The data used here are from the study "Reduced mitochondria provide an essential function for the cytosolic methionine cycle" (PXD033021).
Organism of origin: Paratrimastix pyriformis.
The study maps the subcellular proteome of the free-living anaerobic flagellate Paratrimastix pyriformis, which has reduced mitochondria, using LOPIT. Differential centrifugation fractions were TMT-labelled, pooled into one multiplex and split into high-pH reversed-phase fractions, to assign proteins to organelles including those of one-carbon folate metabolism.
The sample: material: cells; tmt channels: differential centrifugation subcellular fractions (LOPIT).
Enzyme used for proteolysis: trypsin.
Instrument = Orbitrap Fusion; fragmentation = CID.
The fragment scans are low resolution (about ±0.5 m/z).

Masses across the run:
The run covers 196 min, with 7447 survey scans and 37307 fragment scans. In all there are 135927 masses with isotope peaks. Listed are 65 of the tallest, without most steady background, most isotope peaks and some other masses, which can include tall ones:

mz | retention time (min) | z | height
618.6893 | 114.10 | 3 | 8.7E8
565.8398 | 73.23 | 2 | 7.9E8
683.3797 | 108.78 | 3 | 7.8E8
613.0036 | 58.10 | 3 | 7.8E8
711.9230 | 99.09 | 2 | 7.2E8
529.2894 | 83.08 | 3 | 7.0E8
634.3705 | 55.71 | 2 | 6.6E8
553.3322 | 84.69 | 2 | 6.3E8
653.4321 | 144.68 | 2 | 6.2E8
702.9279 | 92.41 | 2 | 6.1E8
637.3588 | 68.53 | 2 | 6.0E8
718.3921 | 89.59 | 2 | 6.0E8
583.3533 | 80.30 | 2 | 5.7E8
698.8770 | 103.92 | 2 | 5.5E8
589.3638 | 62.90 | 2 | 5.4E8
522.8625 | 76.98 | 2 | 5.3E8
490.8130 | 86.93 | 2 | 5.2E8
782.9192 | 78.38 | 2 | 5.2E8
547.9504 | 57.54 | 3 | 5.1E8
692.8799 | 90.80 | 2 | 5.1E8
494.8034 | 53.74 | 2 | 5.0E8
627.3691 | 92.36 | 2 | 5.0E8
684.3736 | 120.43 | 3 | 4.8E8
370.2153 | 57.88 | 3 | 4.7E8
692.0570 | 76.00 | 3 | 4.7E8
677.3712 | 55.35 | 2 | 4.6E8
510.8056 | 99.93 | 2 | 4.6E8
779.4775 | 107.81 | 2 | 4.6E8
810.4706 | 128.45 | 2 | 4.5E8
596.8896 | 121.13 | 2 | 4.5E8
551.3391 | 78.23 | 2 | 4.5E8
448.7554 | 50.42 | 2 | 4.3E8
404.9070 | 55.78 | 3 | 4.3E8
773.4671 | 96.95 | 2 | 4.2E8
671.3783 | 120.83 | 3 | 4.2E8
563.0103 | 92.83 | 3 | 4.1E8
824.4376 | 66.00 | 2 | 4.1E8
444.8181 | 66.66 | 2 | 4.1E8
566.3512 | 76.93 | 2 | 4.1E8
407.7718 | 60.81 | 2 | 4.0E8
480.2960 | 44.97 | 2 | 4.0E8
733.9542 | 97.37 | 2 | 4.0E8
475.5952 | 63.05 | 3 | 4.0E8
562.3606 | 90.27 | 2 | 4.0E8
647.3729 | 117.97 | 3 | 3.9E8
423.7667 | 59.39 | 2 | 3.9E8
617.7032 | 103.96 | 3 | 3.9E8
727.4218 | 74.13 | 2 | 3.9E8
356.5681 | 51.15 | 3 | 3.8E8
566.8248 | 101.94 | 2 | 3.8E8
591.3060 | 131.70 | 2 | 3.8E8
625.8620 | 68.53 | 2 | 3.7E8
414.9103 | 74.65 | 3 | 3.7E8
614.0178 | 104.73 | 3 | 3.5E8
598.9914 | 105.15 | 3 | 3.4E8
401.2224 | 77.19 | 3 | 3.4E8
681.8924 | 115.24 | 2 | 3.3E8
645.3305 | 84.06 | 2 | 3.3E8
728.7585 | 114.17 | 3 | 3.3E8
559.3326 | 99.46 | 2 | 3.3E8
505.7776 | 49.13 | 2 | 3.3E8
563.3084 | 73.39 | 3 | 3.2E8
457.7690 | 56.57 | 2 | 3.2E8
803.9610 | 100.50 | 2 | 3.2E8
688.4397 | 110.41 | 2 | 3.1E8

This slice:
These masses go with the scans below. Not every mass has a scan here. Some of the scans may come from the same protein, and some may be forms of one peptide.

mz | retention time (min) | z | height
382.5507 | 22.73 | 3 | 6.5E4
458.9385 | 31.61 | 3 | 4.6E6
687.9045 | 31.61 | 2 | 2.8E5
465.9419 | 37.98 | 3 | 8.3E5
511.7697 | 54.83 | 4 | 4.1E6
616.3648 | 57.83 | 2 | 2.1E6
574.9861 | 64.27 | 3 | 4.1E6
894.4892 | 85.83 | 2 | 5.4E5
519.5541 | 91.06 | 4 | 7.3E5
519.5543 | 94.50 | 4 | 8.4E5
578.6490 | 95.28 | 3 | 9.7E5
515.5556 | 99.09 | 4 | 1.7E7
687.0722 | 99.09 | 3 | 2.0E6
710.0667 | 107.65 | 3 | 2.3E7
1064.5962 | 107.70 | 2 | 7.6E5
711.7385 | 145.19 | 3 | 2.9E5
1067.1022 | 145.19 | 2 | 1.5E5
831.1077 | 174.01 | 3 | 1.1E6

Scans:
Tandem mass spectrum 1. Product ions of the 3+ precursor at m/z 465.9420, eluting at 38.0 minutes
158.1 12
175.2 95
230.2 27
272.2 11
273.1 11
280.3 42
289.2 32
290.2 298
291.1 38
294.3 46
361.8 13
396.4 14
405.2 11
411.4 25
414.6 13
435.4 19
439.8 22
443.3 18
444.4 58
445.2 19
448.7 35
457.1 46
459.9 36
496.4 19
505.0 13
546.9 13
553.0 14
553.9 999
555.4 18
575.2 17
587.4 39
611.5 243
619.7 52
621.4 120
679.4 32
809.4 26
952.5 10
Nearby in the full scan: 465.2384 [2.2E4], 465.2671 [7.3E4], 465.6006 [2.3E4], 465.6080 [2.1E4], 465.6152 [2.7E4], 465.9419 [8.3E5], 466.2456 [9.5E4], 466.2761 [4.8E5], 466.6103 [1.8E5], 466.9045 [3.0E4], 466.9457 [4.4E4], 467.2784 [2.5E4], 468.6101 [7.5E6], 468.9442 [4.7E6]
Peak labels: y1 +R at 175.2; y2 +N(+0.98) at 290.2; y7 at 809.4; b1 +(+229.16)-K(+229.16) at 587.4; b1^2 at 294.3; b3^2 +PH at 411.4; b4^2 +G at 439.8; b6^2 +ID at 553.9; b7^2 +N(+0.98) at 611.5
Proposed sequence: (+229.16)-K(+229.16)PHGIDN(+0.98)R (prob. 99%)

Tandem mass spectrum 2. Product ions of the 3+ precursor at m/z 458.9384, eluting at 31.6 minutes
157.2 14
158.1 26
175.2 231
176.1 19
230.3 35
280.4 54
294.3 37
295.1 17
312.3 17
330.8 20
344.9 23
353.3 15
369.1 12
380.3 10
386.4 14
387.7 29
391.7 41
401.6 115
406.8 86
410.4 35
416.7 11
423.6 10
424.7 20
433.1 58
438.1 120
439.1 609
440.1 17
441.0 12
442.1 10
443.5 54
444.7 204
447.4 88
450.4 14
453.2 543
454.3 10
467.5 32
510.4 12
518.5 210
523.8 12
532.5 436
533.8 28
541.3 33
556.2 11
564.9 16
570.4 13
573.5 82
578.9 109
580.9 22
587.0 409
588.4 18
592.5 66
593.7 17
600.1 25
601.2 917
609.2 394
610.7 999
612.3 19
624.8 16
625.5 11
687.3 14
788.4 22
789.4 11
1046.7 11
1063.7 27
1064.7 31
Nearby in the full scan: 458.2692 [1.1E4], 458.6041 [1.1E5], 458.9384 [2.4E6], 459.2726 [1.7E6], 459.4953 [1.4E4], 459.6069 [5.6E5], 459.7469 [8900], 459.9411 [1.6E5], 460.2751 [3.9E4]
Peak labels: y1 +R at 175.2; y4 +NFH at 573.5; y6 +TN at 788.4; b5 at 1063.7; b5^2 at 532.5; b6^2 +H at 601.2; y1-17 at 158.1; precursor-18^3 at 453.2; y6 13C at 789.4
Proposed sequence: (+229.16)-K(+229.16)TNNFHR (prob. 99%)

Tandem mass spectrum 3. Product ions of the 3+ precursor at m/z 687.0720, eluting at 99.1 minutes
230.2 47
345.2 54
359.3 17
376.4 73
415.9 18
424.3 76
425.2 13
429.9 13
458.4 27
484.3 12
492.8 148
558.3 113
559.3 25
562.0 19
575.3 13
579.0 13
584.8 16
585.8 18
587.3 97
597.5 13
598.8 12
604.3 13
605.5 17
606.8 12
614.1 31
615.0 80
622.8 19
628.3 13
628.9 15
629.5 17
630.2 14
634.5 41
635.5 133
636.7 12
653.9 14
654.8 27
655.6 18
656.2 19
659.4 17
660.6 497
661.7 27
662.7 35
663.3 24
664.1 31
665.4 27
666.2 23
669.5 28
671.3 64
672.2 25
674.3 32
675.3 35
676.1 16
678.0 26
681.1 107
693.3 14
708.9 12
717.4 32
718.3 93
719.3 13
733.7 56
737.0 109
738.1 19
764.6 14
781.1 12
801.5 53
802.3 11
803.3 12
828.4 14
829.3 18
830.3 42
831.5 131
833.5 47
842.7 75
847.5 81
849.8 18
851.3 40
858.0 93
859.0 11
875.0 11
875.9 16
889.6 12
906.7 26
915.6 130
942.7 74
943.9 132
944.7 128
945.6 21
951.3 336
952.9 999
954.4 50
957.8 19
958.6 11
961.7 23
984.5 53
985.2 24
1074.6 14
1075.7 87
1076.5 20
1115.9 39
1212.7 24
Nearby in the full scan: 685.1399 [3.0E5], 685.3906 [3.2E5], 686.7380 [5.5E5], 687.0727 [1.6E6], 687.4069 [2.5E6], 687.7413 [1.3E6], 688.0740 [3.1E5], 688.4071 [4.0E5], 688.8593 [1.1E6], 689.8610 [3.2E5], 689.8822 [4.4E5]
Peak labels: y1 +K(+229.16) at 376.4; y2 +K(+229.16) at 733.7; y3 +N at 847.5; y3^2 at 424.3; y4 +H at 984.5; y4^2 at 492.8; y5 +M at 1115.9; y5^2 at 558.3; y6^2 +L at 615.0; y8^2 +ML at 737.0; y9^2 +E at 801.5; y10^2 +L at 858.0; b1 +(+229.16)-D at 345.2; b2 +L at 458.4; b3 +E at 587.3; b4 +M at 718.3; b5 +L at 831.5; b6 +L at 944.7; b7 +M at 1075.7; b8 +H at 1212.7; b9^2 +N at 664.1; b10^2 +K(+229.16) at 842.7; precursor-18^3 at 681.1; b4 13C at 719.3; b6 13C at 945.6; b7 13C at 1076.5
Proposed sequence: (+229.16)-DLEMLLMHNK(+229.16)K(+229.16) (prob. 99%)

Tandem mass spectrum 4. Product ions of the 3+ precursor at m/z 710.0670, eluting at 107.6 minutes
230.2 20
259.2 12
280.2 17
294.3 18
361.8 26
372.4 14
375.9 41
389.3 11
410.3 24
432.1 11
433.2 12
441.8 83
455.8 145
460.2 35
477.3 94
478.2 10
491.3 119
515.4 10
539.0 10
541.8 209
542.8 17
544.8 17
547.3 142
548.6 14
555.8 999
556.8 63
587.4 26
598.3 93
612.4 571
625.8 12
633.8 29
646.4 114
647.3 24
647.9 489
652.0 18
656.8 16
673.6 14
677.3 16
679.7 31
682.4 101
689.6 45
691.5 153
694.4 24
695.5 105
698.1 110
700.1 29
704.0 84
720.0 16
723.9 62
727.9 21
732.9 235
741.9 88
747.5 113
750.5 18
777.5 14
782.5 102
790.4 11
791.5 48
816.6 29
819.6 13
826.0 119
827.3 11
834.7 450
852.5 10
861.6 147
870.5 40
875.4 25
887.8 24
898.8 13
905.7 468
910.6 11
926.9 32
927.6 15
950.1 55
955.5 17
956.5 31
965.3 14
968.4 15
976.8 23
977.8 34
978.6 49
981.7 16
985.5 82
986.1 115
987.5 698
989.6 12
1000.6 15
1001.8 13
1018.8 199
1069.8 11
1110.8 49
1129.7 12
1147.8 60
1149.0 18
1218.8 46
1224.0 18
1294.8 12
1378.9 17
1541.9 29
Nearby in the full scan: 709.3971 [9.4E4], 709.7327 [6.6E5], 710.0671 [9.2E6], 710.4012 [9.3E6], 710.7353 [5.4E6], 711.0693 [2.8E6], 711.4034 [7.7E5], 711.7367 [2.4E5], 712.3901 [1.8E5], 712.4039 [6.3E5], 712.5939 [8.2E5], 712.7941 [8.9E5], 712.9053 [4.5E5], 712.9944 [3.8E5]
Peak labels: y5 at 547.3; y6 +V at 646.4; y7 +T at 747.5; y8 +S at 834.7; y9 +A at 905.7; y10 +I at 1018.8; y11 +E at 1147.8; y12 +A at 1218.8; y14 +YC(+57.02) at 1541.9; b1 +(+229.16)-K(+229.16) at 587.4; b2^2 +Y at 375.9; b3^2 +C(+57.02) at 455.8; b4^2 +A at 491.3; b5 +E at 1110.8; b5^2 at 555.8; b6^2 +I at 612.4; b7^2 +A at 647.9; b8^2 +S at 691.5; b9^2 +T at 741.9; b10^2 +V at 791.5; b12^2 +SA at 870.5; b14^2 +LT at 977.8; y8-18 at 816.6; b8-18^2 at 682.4; b9-18^2 at 732.9; b10-18^2 at 782.5; b11-18^2 at 826.0; b12-18^2 at 861.6; y6 13C at 647.3
Proposed sequence: (+229.16)-K(+229.16)YC(+57.02)AEIASTVSALTR (prob. 99%)

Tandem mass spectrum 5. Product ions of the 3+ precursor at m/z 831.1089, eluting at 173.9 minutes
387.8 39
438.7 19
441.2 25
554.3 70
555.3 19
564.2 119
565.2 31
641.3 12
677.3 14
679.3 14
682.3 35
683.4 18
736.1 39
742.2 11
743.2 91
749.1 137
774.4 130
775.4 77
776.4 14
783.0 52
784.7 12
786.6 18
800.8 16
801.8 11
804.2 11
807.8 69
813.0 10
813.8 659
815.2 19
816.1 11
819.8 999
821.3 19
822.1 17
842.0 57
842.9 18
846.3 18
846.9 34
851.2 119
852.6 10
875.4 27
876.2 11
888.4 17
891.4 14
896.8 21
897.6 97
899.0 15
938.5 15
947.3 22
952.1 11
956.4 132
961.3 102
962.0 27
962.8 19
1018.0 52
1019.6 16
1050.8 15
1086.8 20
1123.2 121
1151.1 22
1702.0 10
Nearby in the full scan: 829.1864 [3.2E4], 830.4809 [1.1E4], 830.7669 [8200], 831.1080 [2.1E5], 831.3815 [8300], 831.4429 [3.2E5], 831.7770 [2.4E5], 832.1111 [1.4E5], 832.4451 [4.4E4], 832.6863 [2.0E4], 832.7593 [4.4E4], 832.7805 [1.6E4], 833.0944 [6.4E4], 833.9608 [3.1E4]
Peak labels: no assignments
Proposed sequence: not identified

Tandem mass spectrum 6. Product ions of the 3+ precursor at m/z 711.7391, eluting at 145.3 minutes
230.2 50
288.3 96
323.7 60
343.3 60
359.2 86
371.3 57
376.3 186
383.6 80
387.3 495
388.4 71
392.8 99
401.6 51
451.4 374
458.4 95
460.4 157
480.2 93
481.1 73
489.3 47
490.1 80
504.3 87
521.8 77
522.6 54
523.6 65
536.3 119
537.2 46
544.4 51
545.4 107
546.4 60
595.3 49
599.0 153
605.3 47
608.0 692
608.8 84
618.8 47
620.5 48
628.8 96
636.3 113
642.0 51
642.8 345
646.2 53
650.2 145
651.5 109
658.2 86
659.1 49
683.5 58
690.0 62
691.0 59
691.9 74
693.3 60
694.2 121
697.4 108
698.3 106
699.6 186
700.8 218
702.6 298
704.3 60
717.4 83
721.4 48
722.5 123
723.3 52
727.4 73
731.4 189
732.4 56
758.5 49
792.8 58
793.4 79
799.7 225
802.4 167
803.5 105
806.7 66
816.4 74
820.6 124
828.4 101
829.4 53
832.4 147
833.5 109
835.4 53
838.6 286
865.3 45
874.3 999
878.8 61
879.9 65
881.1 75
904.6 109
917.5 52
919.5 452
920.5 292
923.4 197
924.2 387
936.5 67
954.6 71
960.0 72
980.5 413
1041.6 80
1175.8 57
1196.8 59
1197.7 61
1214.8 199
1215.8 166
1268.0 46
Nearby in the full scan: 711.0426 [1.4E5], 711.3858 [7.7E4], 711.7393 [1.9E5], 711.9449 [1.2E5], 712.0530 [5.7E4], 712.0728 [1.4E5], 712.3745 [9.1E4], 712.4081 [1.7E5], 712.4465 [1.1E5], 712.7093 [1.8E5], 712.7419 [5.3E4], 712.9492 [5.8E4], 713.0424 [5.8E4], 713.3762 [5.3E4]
Peak labels: y2 +IR at 288.3; y3 +V at 387.3; y4 +A at 458.4; y6 +C(+57.02)L at 731.4; y7 +T at 832.4; y11 at 1214.8; y11^2 at 608.0; y13^2 +SV at 700.8; b1 +(+229.16)-L at 343.3; b3 +AM at 545.4; b6 +TSS at 820.6; b7 +V at 919.5; b9^2 +PA at 544.4; b11^2 +TL at 651.5; b14^2 +TC(+57.02)L at 838.6; b15^2 +A at 874.3; b17^2 +VI at 980.5; y11-18^2 at 599.0; b6-18 at 802.4; b11-18^2 at 642.8; y3 13C at 388.4; y6 13C at 732.4; b6-18 13C at 803.5; b7 13C at 920.5; y11 13C at 1215.8
Proposed sequence: (+229.16)-LAMTSSVPATLTC(+57.02)LAVIR (prob. 99%)

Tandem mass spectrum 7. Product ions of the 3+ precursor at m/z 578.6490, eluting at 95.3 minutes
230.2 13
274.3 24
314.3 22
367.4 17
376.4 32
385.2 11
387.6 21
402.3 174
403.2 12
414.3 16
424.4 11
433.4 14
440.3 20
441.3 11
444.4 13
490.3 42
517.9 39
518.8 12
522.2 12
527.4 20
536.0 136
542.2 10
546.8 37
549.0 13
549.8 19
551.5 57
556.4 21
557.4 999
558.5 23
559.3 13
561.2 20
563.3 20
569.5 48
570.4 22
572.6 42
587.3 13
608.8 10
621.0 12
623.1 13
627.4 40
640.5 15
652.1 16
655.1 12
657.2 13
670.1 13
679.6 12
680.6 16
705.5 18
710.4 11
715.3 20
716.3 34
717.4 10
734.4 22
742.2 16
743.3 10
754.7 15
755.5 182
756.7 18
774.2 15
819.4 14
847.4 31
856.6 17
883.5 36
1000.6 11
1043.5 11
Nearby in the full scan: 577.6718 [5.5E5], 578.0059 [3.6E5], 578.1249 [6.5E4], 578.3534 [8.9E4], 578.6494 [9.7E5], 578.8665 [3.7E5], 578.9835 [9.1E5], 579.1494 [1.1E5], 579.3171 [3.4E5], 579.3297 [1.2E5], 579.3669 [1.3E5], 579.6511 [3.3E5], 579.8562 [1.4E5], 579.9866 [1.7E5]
Peak labels: y1 +K(+229.16) at 376.4; y2 +N at 490.3; y3 +H at 627.4; y3^2 at 314.3; y4^2 +M(+15.99) at 387.6; b4 at 734.4; b5 +L at 847.4; b4-18 at 716.3; b4-18 13C at 717.4
Proposed sequence: (+229.16)-DLEM(+15.99)LLM(+15.99)HNK(+229.16) (prob. 90%)

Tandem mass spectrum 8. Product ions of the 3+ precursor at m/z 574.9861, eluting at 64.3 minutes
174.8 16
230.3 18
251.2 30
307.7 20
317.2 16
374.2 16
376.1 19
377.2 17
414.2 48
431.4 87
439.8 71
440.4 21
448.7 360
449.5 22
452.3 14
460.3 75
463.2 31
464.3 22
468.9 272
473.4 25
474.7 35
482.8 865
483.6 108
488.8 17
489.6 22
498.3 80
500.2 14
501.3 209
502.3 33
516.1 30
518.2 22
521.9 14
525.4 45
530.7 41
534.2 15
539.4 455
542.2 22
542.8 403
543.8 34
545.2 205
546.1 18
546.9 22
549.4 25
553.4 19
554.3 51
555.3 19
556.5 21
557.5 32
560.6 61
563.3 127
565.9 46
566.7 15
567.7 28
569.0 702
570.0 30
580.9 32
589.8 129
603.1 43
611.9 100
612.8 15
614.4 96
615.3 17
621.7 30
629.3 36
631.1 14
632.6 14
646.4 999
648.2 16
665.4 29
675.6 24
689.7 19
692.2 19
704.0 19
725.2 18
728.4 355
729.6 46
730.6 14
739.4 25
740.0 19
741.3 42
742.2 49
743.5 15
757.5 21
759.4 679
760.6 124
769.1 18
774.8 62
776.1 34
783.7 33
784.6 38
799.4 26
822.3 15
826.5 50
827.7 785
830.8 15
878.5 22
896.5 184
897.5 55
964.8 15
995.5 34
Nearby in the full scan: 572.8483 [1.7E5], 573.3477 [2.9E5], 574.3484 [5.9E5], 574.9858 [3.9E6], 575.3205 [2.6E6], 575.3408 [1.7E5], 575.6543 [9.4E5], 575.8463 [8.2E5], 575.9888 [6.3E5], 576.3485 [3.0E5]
Peak labels: y4 at 431.4; y5 +N at 545.2; y6 +T at 646.4; y7 +L at 759.4; y8 +H at 896.5; y8^2 at 448.7; y9 +V at 995.5; y9^2 at 498.3; y11^2 +LN at 611.9; b3 +(+229.16)-AAE at 501.3; b4 +L at 614.4; b5 +N at 728.4; b6 +V at 827.7; b7^2 +H at 482.8; b8^2 +L at 539.4; b9^2 +T at 589.8; b11^2 +NG at 675.6; y8-18 at 878.5; precursor-18^3 at 569.0; b3 13C at 502.3; y5 13C at 546.1; b4 13C at 615.3; b5 13C at 729.6; y7 13C at 760.6; y8 13C at 897.5
Proposed sequence: (+229.16)-AAELNVHLTNGQAR (prob. 99%)

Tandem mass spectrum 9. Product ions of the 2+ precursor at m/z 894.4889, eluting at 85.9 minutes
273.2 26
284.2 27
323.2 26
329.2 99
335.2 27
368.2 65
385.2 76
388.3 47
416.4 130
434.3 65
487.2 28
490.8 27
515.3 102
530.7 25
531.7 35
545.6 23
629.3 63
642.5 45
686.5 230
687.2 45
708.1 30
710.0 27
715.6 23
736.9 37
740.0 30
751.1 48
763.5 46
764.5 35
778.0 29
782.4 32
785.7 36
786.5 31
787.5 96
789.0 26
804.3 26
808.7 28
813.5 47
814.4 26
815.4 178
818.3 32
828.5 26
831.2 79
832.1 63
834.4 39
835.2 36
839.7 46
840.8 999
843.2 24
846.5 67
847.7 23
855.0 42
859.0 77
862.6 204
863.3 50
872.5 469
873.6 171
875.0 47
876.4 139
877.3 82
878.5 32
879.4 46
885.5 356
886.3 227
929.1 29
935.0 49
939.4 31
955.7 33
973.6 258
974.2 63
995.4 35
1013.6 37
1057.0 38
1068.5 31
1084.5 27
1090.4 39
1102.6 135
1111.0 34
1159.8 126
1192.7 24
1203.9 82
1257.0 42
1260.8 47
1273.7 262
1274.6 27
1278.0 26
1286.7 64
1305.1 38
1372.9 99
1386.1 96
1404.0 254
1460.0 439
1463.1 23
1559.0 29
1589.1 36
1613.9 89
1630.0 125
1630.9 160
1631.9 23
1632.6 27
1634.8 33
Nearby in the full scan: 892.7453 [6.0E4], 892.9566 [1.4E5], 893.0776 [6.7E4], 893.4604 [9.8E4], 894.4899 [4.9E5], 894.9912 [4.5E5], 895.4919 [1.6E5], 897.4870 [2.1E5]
Peak labels: y3 +PLR at 385.2; y11 at 1159.8; y12 +N at 1273.7; y13 +V at 1372.9; y14 +S at 1460.0; b1 +(+229.16)-V at 329.2; b2 +S at 416.4; b3 +V at 515.3; b10 at 1203.9; b12 +TV at 1404.0; b14 +PL at 1613.9; b11-18 at 1286.7; a2 at 388.3; a6 at 787.5; y6 or b5 at 686.5; b6 or y7 at 815.4; y9 or b8 at 973.6; y10 or b9 at 1102.6; precursor-18^2 at 885.5; y12 13C at 1274.6
Proposed sequence: (+229.16)-VSVNGESAETTVPLR (prob. 99%)

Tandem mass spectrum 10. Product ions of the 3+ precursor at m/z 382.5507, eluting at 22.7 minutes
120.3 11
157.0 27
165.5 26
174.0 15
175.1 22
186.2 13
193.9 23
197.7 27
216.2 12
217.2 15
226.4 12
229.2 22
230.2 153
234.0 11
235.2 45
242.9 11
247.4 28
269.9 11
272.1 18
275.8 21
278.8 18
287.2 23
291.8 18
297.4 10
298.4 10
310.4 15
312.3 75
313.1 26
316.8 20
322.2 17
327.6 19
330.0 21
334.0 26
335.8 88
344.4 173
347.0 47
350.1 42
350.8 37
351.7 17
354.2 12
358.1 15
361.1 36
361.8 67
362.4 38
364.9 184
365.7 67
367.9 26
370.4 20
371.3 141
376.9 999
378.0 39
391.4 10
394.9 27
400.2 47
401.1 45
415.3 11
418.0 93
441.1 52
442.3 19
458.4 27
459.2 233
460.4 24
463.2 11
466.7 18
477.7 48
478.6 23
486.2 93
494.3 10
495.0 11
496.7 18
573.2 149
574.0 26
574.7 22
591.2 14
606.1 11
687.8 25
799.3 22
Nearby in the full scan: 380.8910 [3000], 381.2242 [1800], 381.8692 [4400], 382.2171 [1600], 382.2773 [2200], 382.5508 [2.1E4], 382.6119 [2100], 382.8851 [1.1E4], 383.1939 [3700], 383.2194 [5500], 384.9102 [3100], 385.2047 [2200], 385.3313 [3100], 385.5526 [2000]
Peak labels: y1 +R at 175.1; b5^2 at 418.0; b6^2 +H at 486.2; b2^2 or y3^2 at 230.2; b4^2 or y5^2 at 344.4; y3 or b2 at 459.2; y4 or b3 at 573.2; precursor-18^3 at 376.9
Proposed sequence: K(+229.16)TNNFHR (prob. 45%)

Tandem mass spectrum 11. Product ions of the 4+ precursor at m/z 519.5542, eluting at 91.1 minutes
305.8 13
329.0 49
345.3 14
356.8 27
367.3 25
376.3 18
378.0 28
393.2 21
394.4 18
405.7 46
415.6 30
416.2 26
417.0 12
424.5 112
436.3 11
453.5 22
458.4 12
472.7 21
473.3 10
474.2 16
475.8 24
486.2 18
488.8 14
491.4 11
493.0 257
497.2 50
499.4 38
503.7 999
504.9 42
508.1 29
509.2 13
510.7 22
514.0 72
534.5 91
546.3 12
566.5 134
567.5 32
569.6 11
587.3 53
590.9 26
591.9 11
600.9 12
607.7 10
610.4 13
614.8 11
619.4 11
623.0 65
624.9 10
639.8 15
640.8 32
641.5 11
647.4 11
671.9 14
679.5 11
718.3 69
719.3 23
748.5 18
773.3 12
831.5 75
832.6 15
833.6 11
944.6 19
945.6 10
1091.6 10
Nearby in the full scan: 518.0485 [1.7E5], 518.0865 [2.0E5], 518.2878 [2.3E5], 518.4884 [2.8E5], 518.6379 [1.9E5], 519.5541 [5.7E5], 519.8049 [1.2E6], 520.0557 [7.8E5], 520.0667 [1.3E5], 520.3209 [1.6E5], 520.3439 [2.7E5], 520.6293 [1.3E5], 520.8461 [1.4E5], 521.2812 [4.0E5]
Relative to scan 3, this peptide measures about 15.99 Da heavier. Recurring here: scan 3's b3, b4, b5, y3^2 and y4^2. Moved by the same mass, divided by the ion's charge: scan 3's y5^2 to 566.5, y6^2 to 623.0.
Peak labels: y2^2 +K(+229.16)K(+229.16) at 367.3; y3^2 +N at 424.5; y4^2 +H at 493.0; y5^2 +M(+15.99) at 566.5; y6^2 +L at 623.0; y7^3 +L at 453.5; b3 +(+229.16)-DLE at 587.3; b4 +M at 718.3; b5 +L at 831.5; b5^2 at 416.2; b6^2 +L at 472.7; b4 13C at 719.3; b5 13C at 832.6
Proposed sequence: (+229.16)-DLEMLLM(+15.99)HNK(+229.16)K(+229.16) (prob. 99%)

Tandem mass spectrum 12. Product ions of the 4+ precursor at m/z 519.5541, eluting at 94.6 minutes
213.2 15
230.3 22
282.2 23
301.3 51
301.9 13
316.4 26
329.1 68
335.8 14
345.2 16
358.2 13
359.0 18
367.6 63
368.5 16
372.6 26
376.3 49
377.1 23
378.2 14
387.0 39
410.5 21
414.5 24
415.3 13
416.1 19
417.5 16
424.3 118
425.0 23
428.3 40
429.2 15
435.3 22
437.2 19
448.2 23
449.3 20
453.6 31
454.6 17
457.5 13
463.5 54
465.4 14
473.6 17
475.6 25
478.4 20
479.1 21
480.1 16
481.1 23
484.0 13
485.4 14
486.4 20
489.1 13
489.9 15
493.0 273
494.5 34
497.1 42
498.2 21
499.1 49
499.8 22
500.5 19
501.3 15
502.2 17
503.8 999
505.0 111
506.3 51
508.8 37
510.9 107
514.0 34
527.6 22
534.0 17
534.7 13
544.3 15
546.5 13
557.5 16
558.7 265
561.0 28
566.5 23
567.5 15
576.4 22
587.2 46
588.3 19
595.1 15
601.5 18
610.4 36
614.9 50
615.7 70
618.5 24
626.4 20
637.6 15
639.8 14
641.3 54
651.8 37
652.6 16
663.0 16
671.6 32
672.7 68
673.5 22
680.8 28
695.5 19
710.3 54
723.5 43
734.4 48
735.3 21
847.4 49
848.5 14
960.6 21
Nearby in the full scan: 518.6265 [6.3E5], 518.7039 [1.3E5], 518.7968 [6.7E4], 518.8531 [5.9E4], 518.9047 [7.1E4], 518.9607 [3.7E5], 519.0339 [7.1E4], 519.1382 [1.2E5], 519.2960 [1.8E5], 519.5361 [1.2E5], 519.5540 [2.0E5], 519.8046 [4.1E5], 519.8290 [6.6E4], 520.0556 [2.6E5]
Against scan 3, this peptide measures about 15.99 Da heavier. Recurring here: scan 3's y1, y4^2 and y5^2. Shifted by that mass: scan 3's b4 to 734.4, b5 to 847.4, b6 to 960.6.
Peak labels: y1 +K(+229.16) at 376.3; y4^2 +HNK(+229.16) at 493.0; y5^2 +M at 558.7; b4 at 734.4; b5 +L at 847.4; b6 +L at 960.6; b5^2 or y3^2 at 424.3; b4 13C at 735.3; b5 13C at 848.5
Proposed sequence: (+229.16)-DLEM(+15.99)LLMHNK(+229.16)K(+229.16) (prob. 98%)

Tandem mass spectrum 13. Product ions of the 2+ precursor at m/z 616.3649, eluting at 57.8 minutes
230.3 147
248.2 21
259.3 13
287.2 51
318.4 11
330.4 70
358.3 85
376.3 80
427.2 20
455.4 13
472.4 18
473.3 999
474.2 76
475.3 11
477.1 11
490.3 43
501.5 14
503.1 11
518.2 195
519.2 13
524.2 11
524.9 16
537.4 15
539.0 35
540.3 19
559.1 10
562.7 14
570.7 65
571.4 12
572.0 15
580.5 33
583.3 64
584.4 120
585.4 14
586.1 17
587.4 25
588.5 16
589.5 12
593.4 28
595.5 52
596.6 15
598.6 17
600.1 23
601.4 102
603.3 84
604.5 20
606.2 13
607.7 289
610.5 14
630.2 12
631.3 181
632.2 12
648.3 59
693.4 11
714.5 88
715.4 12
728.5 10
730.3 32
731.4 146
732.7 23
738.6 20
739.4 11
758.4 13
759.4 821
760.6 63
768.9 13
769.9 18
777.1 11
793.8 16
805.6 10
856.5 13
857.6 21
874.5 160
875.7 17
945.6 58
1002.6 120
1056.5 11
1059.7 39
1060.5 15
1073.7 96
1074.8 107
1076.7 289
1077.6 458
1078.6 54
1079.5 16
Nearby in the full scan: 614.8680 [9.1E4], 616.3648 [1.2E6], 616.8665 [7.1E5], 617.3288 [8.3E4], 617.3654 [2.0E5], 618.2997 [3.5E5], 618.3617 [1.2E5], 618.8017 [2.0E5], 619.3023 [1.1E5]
Peak labels: y1 +K(+229.16) at 376.3; y2 +P at 473.3; y3 +Q at 601.4; y4 +L at 714.5; y5 +C(+57.02) at 874.5; y6 +A at 945.6; b1 +(+229.16)-G at 287.2; b2 +A at 358.3; b3 +C(+57.02) at 518.2; b4 +L at 631.3; b5 +Q at 759.4; y3-18 at 583.3; y3-17 at 584.4; y5-17 at 857.6; a3 at 490.3; a4 at 603.3; a5 at 731.4; precursor-18^2 at 607.7; y2 13C at 474.2; b3 13C at 519.2; y3-17 13C at 585.4; b4 13C at 632.2; y4 13C at 715.4; b5 13C at 760.6; y5 13C at 875.7
Proposed sequence: (+229.16)-GAC(+57.02)LQPK(+229.16) (prob. 99%)

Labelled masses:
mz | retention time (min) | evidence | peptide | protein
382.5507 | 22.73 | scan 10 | K(+229.16)TNNFHR (only a guess) | Ribosomal protein L32 (A0ABQ8UV44), if the peptide is right
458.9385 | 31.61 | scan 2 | (+229.16)-K(+229.16)TNNFHR | Ribosomal protein L32 (A0ABQ8UV44)
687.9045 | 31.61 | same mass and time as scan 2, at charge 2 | (+229.16)-K(+229.16)TNNFHR | Ribosomal protein L32 (A0ABQ8UV44)
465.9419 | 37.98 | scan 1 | (+229.16)-K(+229.16)PHGIDN(+0.98)R | Ribosomal protein L32 (A0ABQ8UV44)
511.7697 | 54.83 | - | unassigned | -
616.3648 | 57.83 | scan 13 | (+229.16)-GAC(+57.02)LQPK(+229.16) | Ribosomal protein L32 (A0ABQ8UV44)
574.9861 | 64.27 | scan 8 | (+229.16)-AAELNVHLTNGQAR | Ribosomal protein L32 (A0ABQ8UV44)
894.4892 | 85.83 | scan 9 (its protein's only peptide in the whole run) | (+229.16)-VSVNGESAETTVPLR | Cadherin-like beta-sandwich-like domain-containing protein (A0ABQ8UFU2) (rests on one peptide)
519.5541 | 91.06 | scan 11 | (+229.16)-DLEMLLM(+15.99)HNK(+229.16)K(+229.16) | Ribosomal protein L32 (A0ABQ8UV44)
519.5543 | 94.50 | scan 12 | (+229.16)-DLEM(+15.99)LLMHNK(+229.16)K(+229.16) | Ribosomal protein L32 (A0ABQ8UV44)
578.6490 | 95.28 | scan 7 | (+229.16)-DLEM(+15.99)LLM(+15.99)HNK(+229.16) | Ribosomal protein L32 (A0ABQ8UV44)
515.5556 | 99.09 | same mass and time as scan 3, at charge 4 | (+229.16)-DLEMLLMHNK(+229.16)K(+229.16) | Ribosomal protein L32 (A0ABQ8UV44)
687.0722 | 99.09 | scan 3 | (+229.16)-DLEMLLMHNK(+229.16)K(+229.16) | Ribosomal protein L32 (A0ABQ8UV44)
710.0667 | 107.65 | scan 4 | (+229.16)-K(+229.16)YC(+57.02)AEIASTVSALTR | Ribosomal protein L32 (A0ABQ8UV44)
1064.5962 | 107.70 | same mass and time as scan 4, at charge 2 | (+229.16)-K(+229.16)YC(+57.02)AEIASTVSALTR | Ribosomal protein L32 (A0ABQ8UV44)
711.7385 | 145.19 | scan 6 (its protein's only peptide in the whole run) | (+229.16)-LAMTSSVPATLTC(+57.02)LAVIR | Nucleolar complex protein 4 (A0ABQ8URZ4) (rests on one peptide)
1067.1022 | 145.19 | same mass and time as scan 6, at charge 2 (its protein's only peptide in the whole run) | (+229.16)-LAMTSSVPATLTC(+57.02)LAVIR | Nucleolar complex protein 4 (A0ABQ8URZ4) (rests on one peptide)
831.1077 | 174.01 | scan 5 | unassigned | -

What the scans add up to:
- Scans 1, 2, 3, 4, 7, 8, 11, 12 and 13: 7 peptides of Ribosomal protein L32 (PAPYR_203, A0ABQ8UV44). These scans cover residues 8-14, 29-36, 43-49, 76-100 and 107-120 of its 127 residues. Scan 10 may belong here too.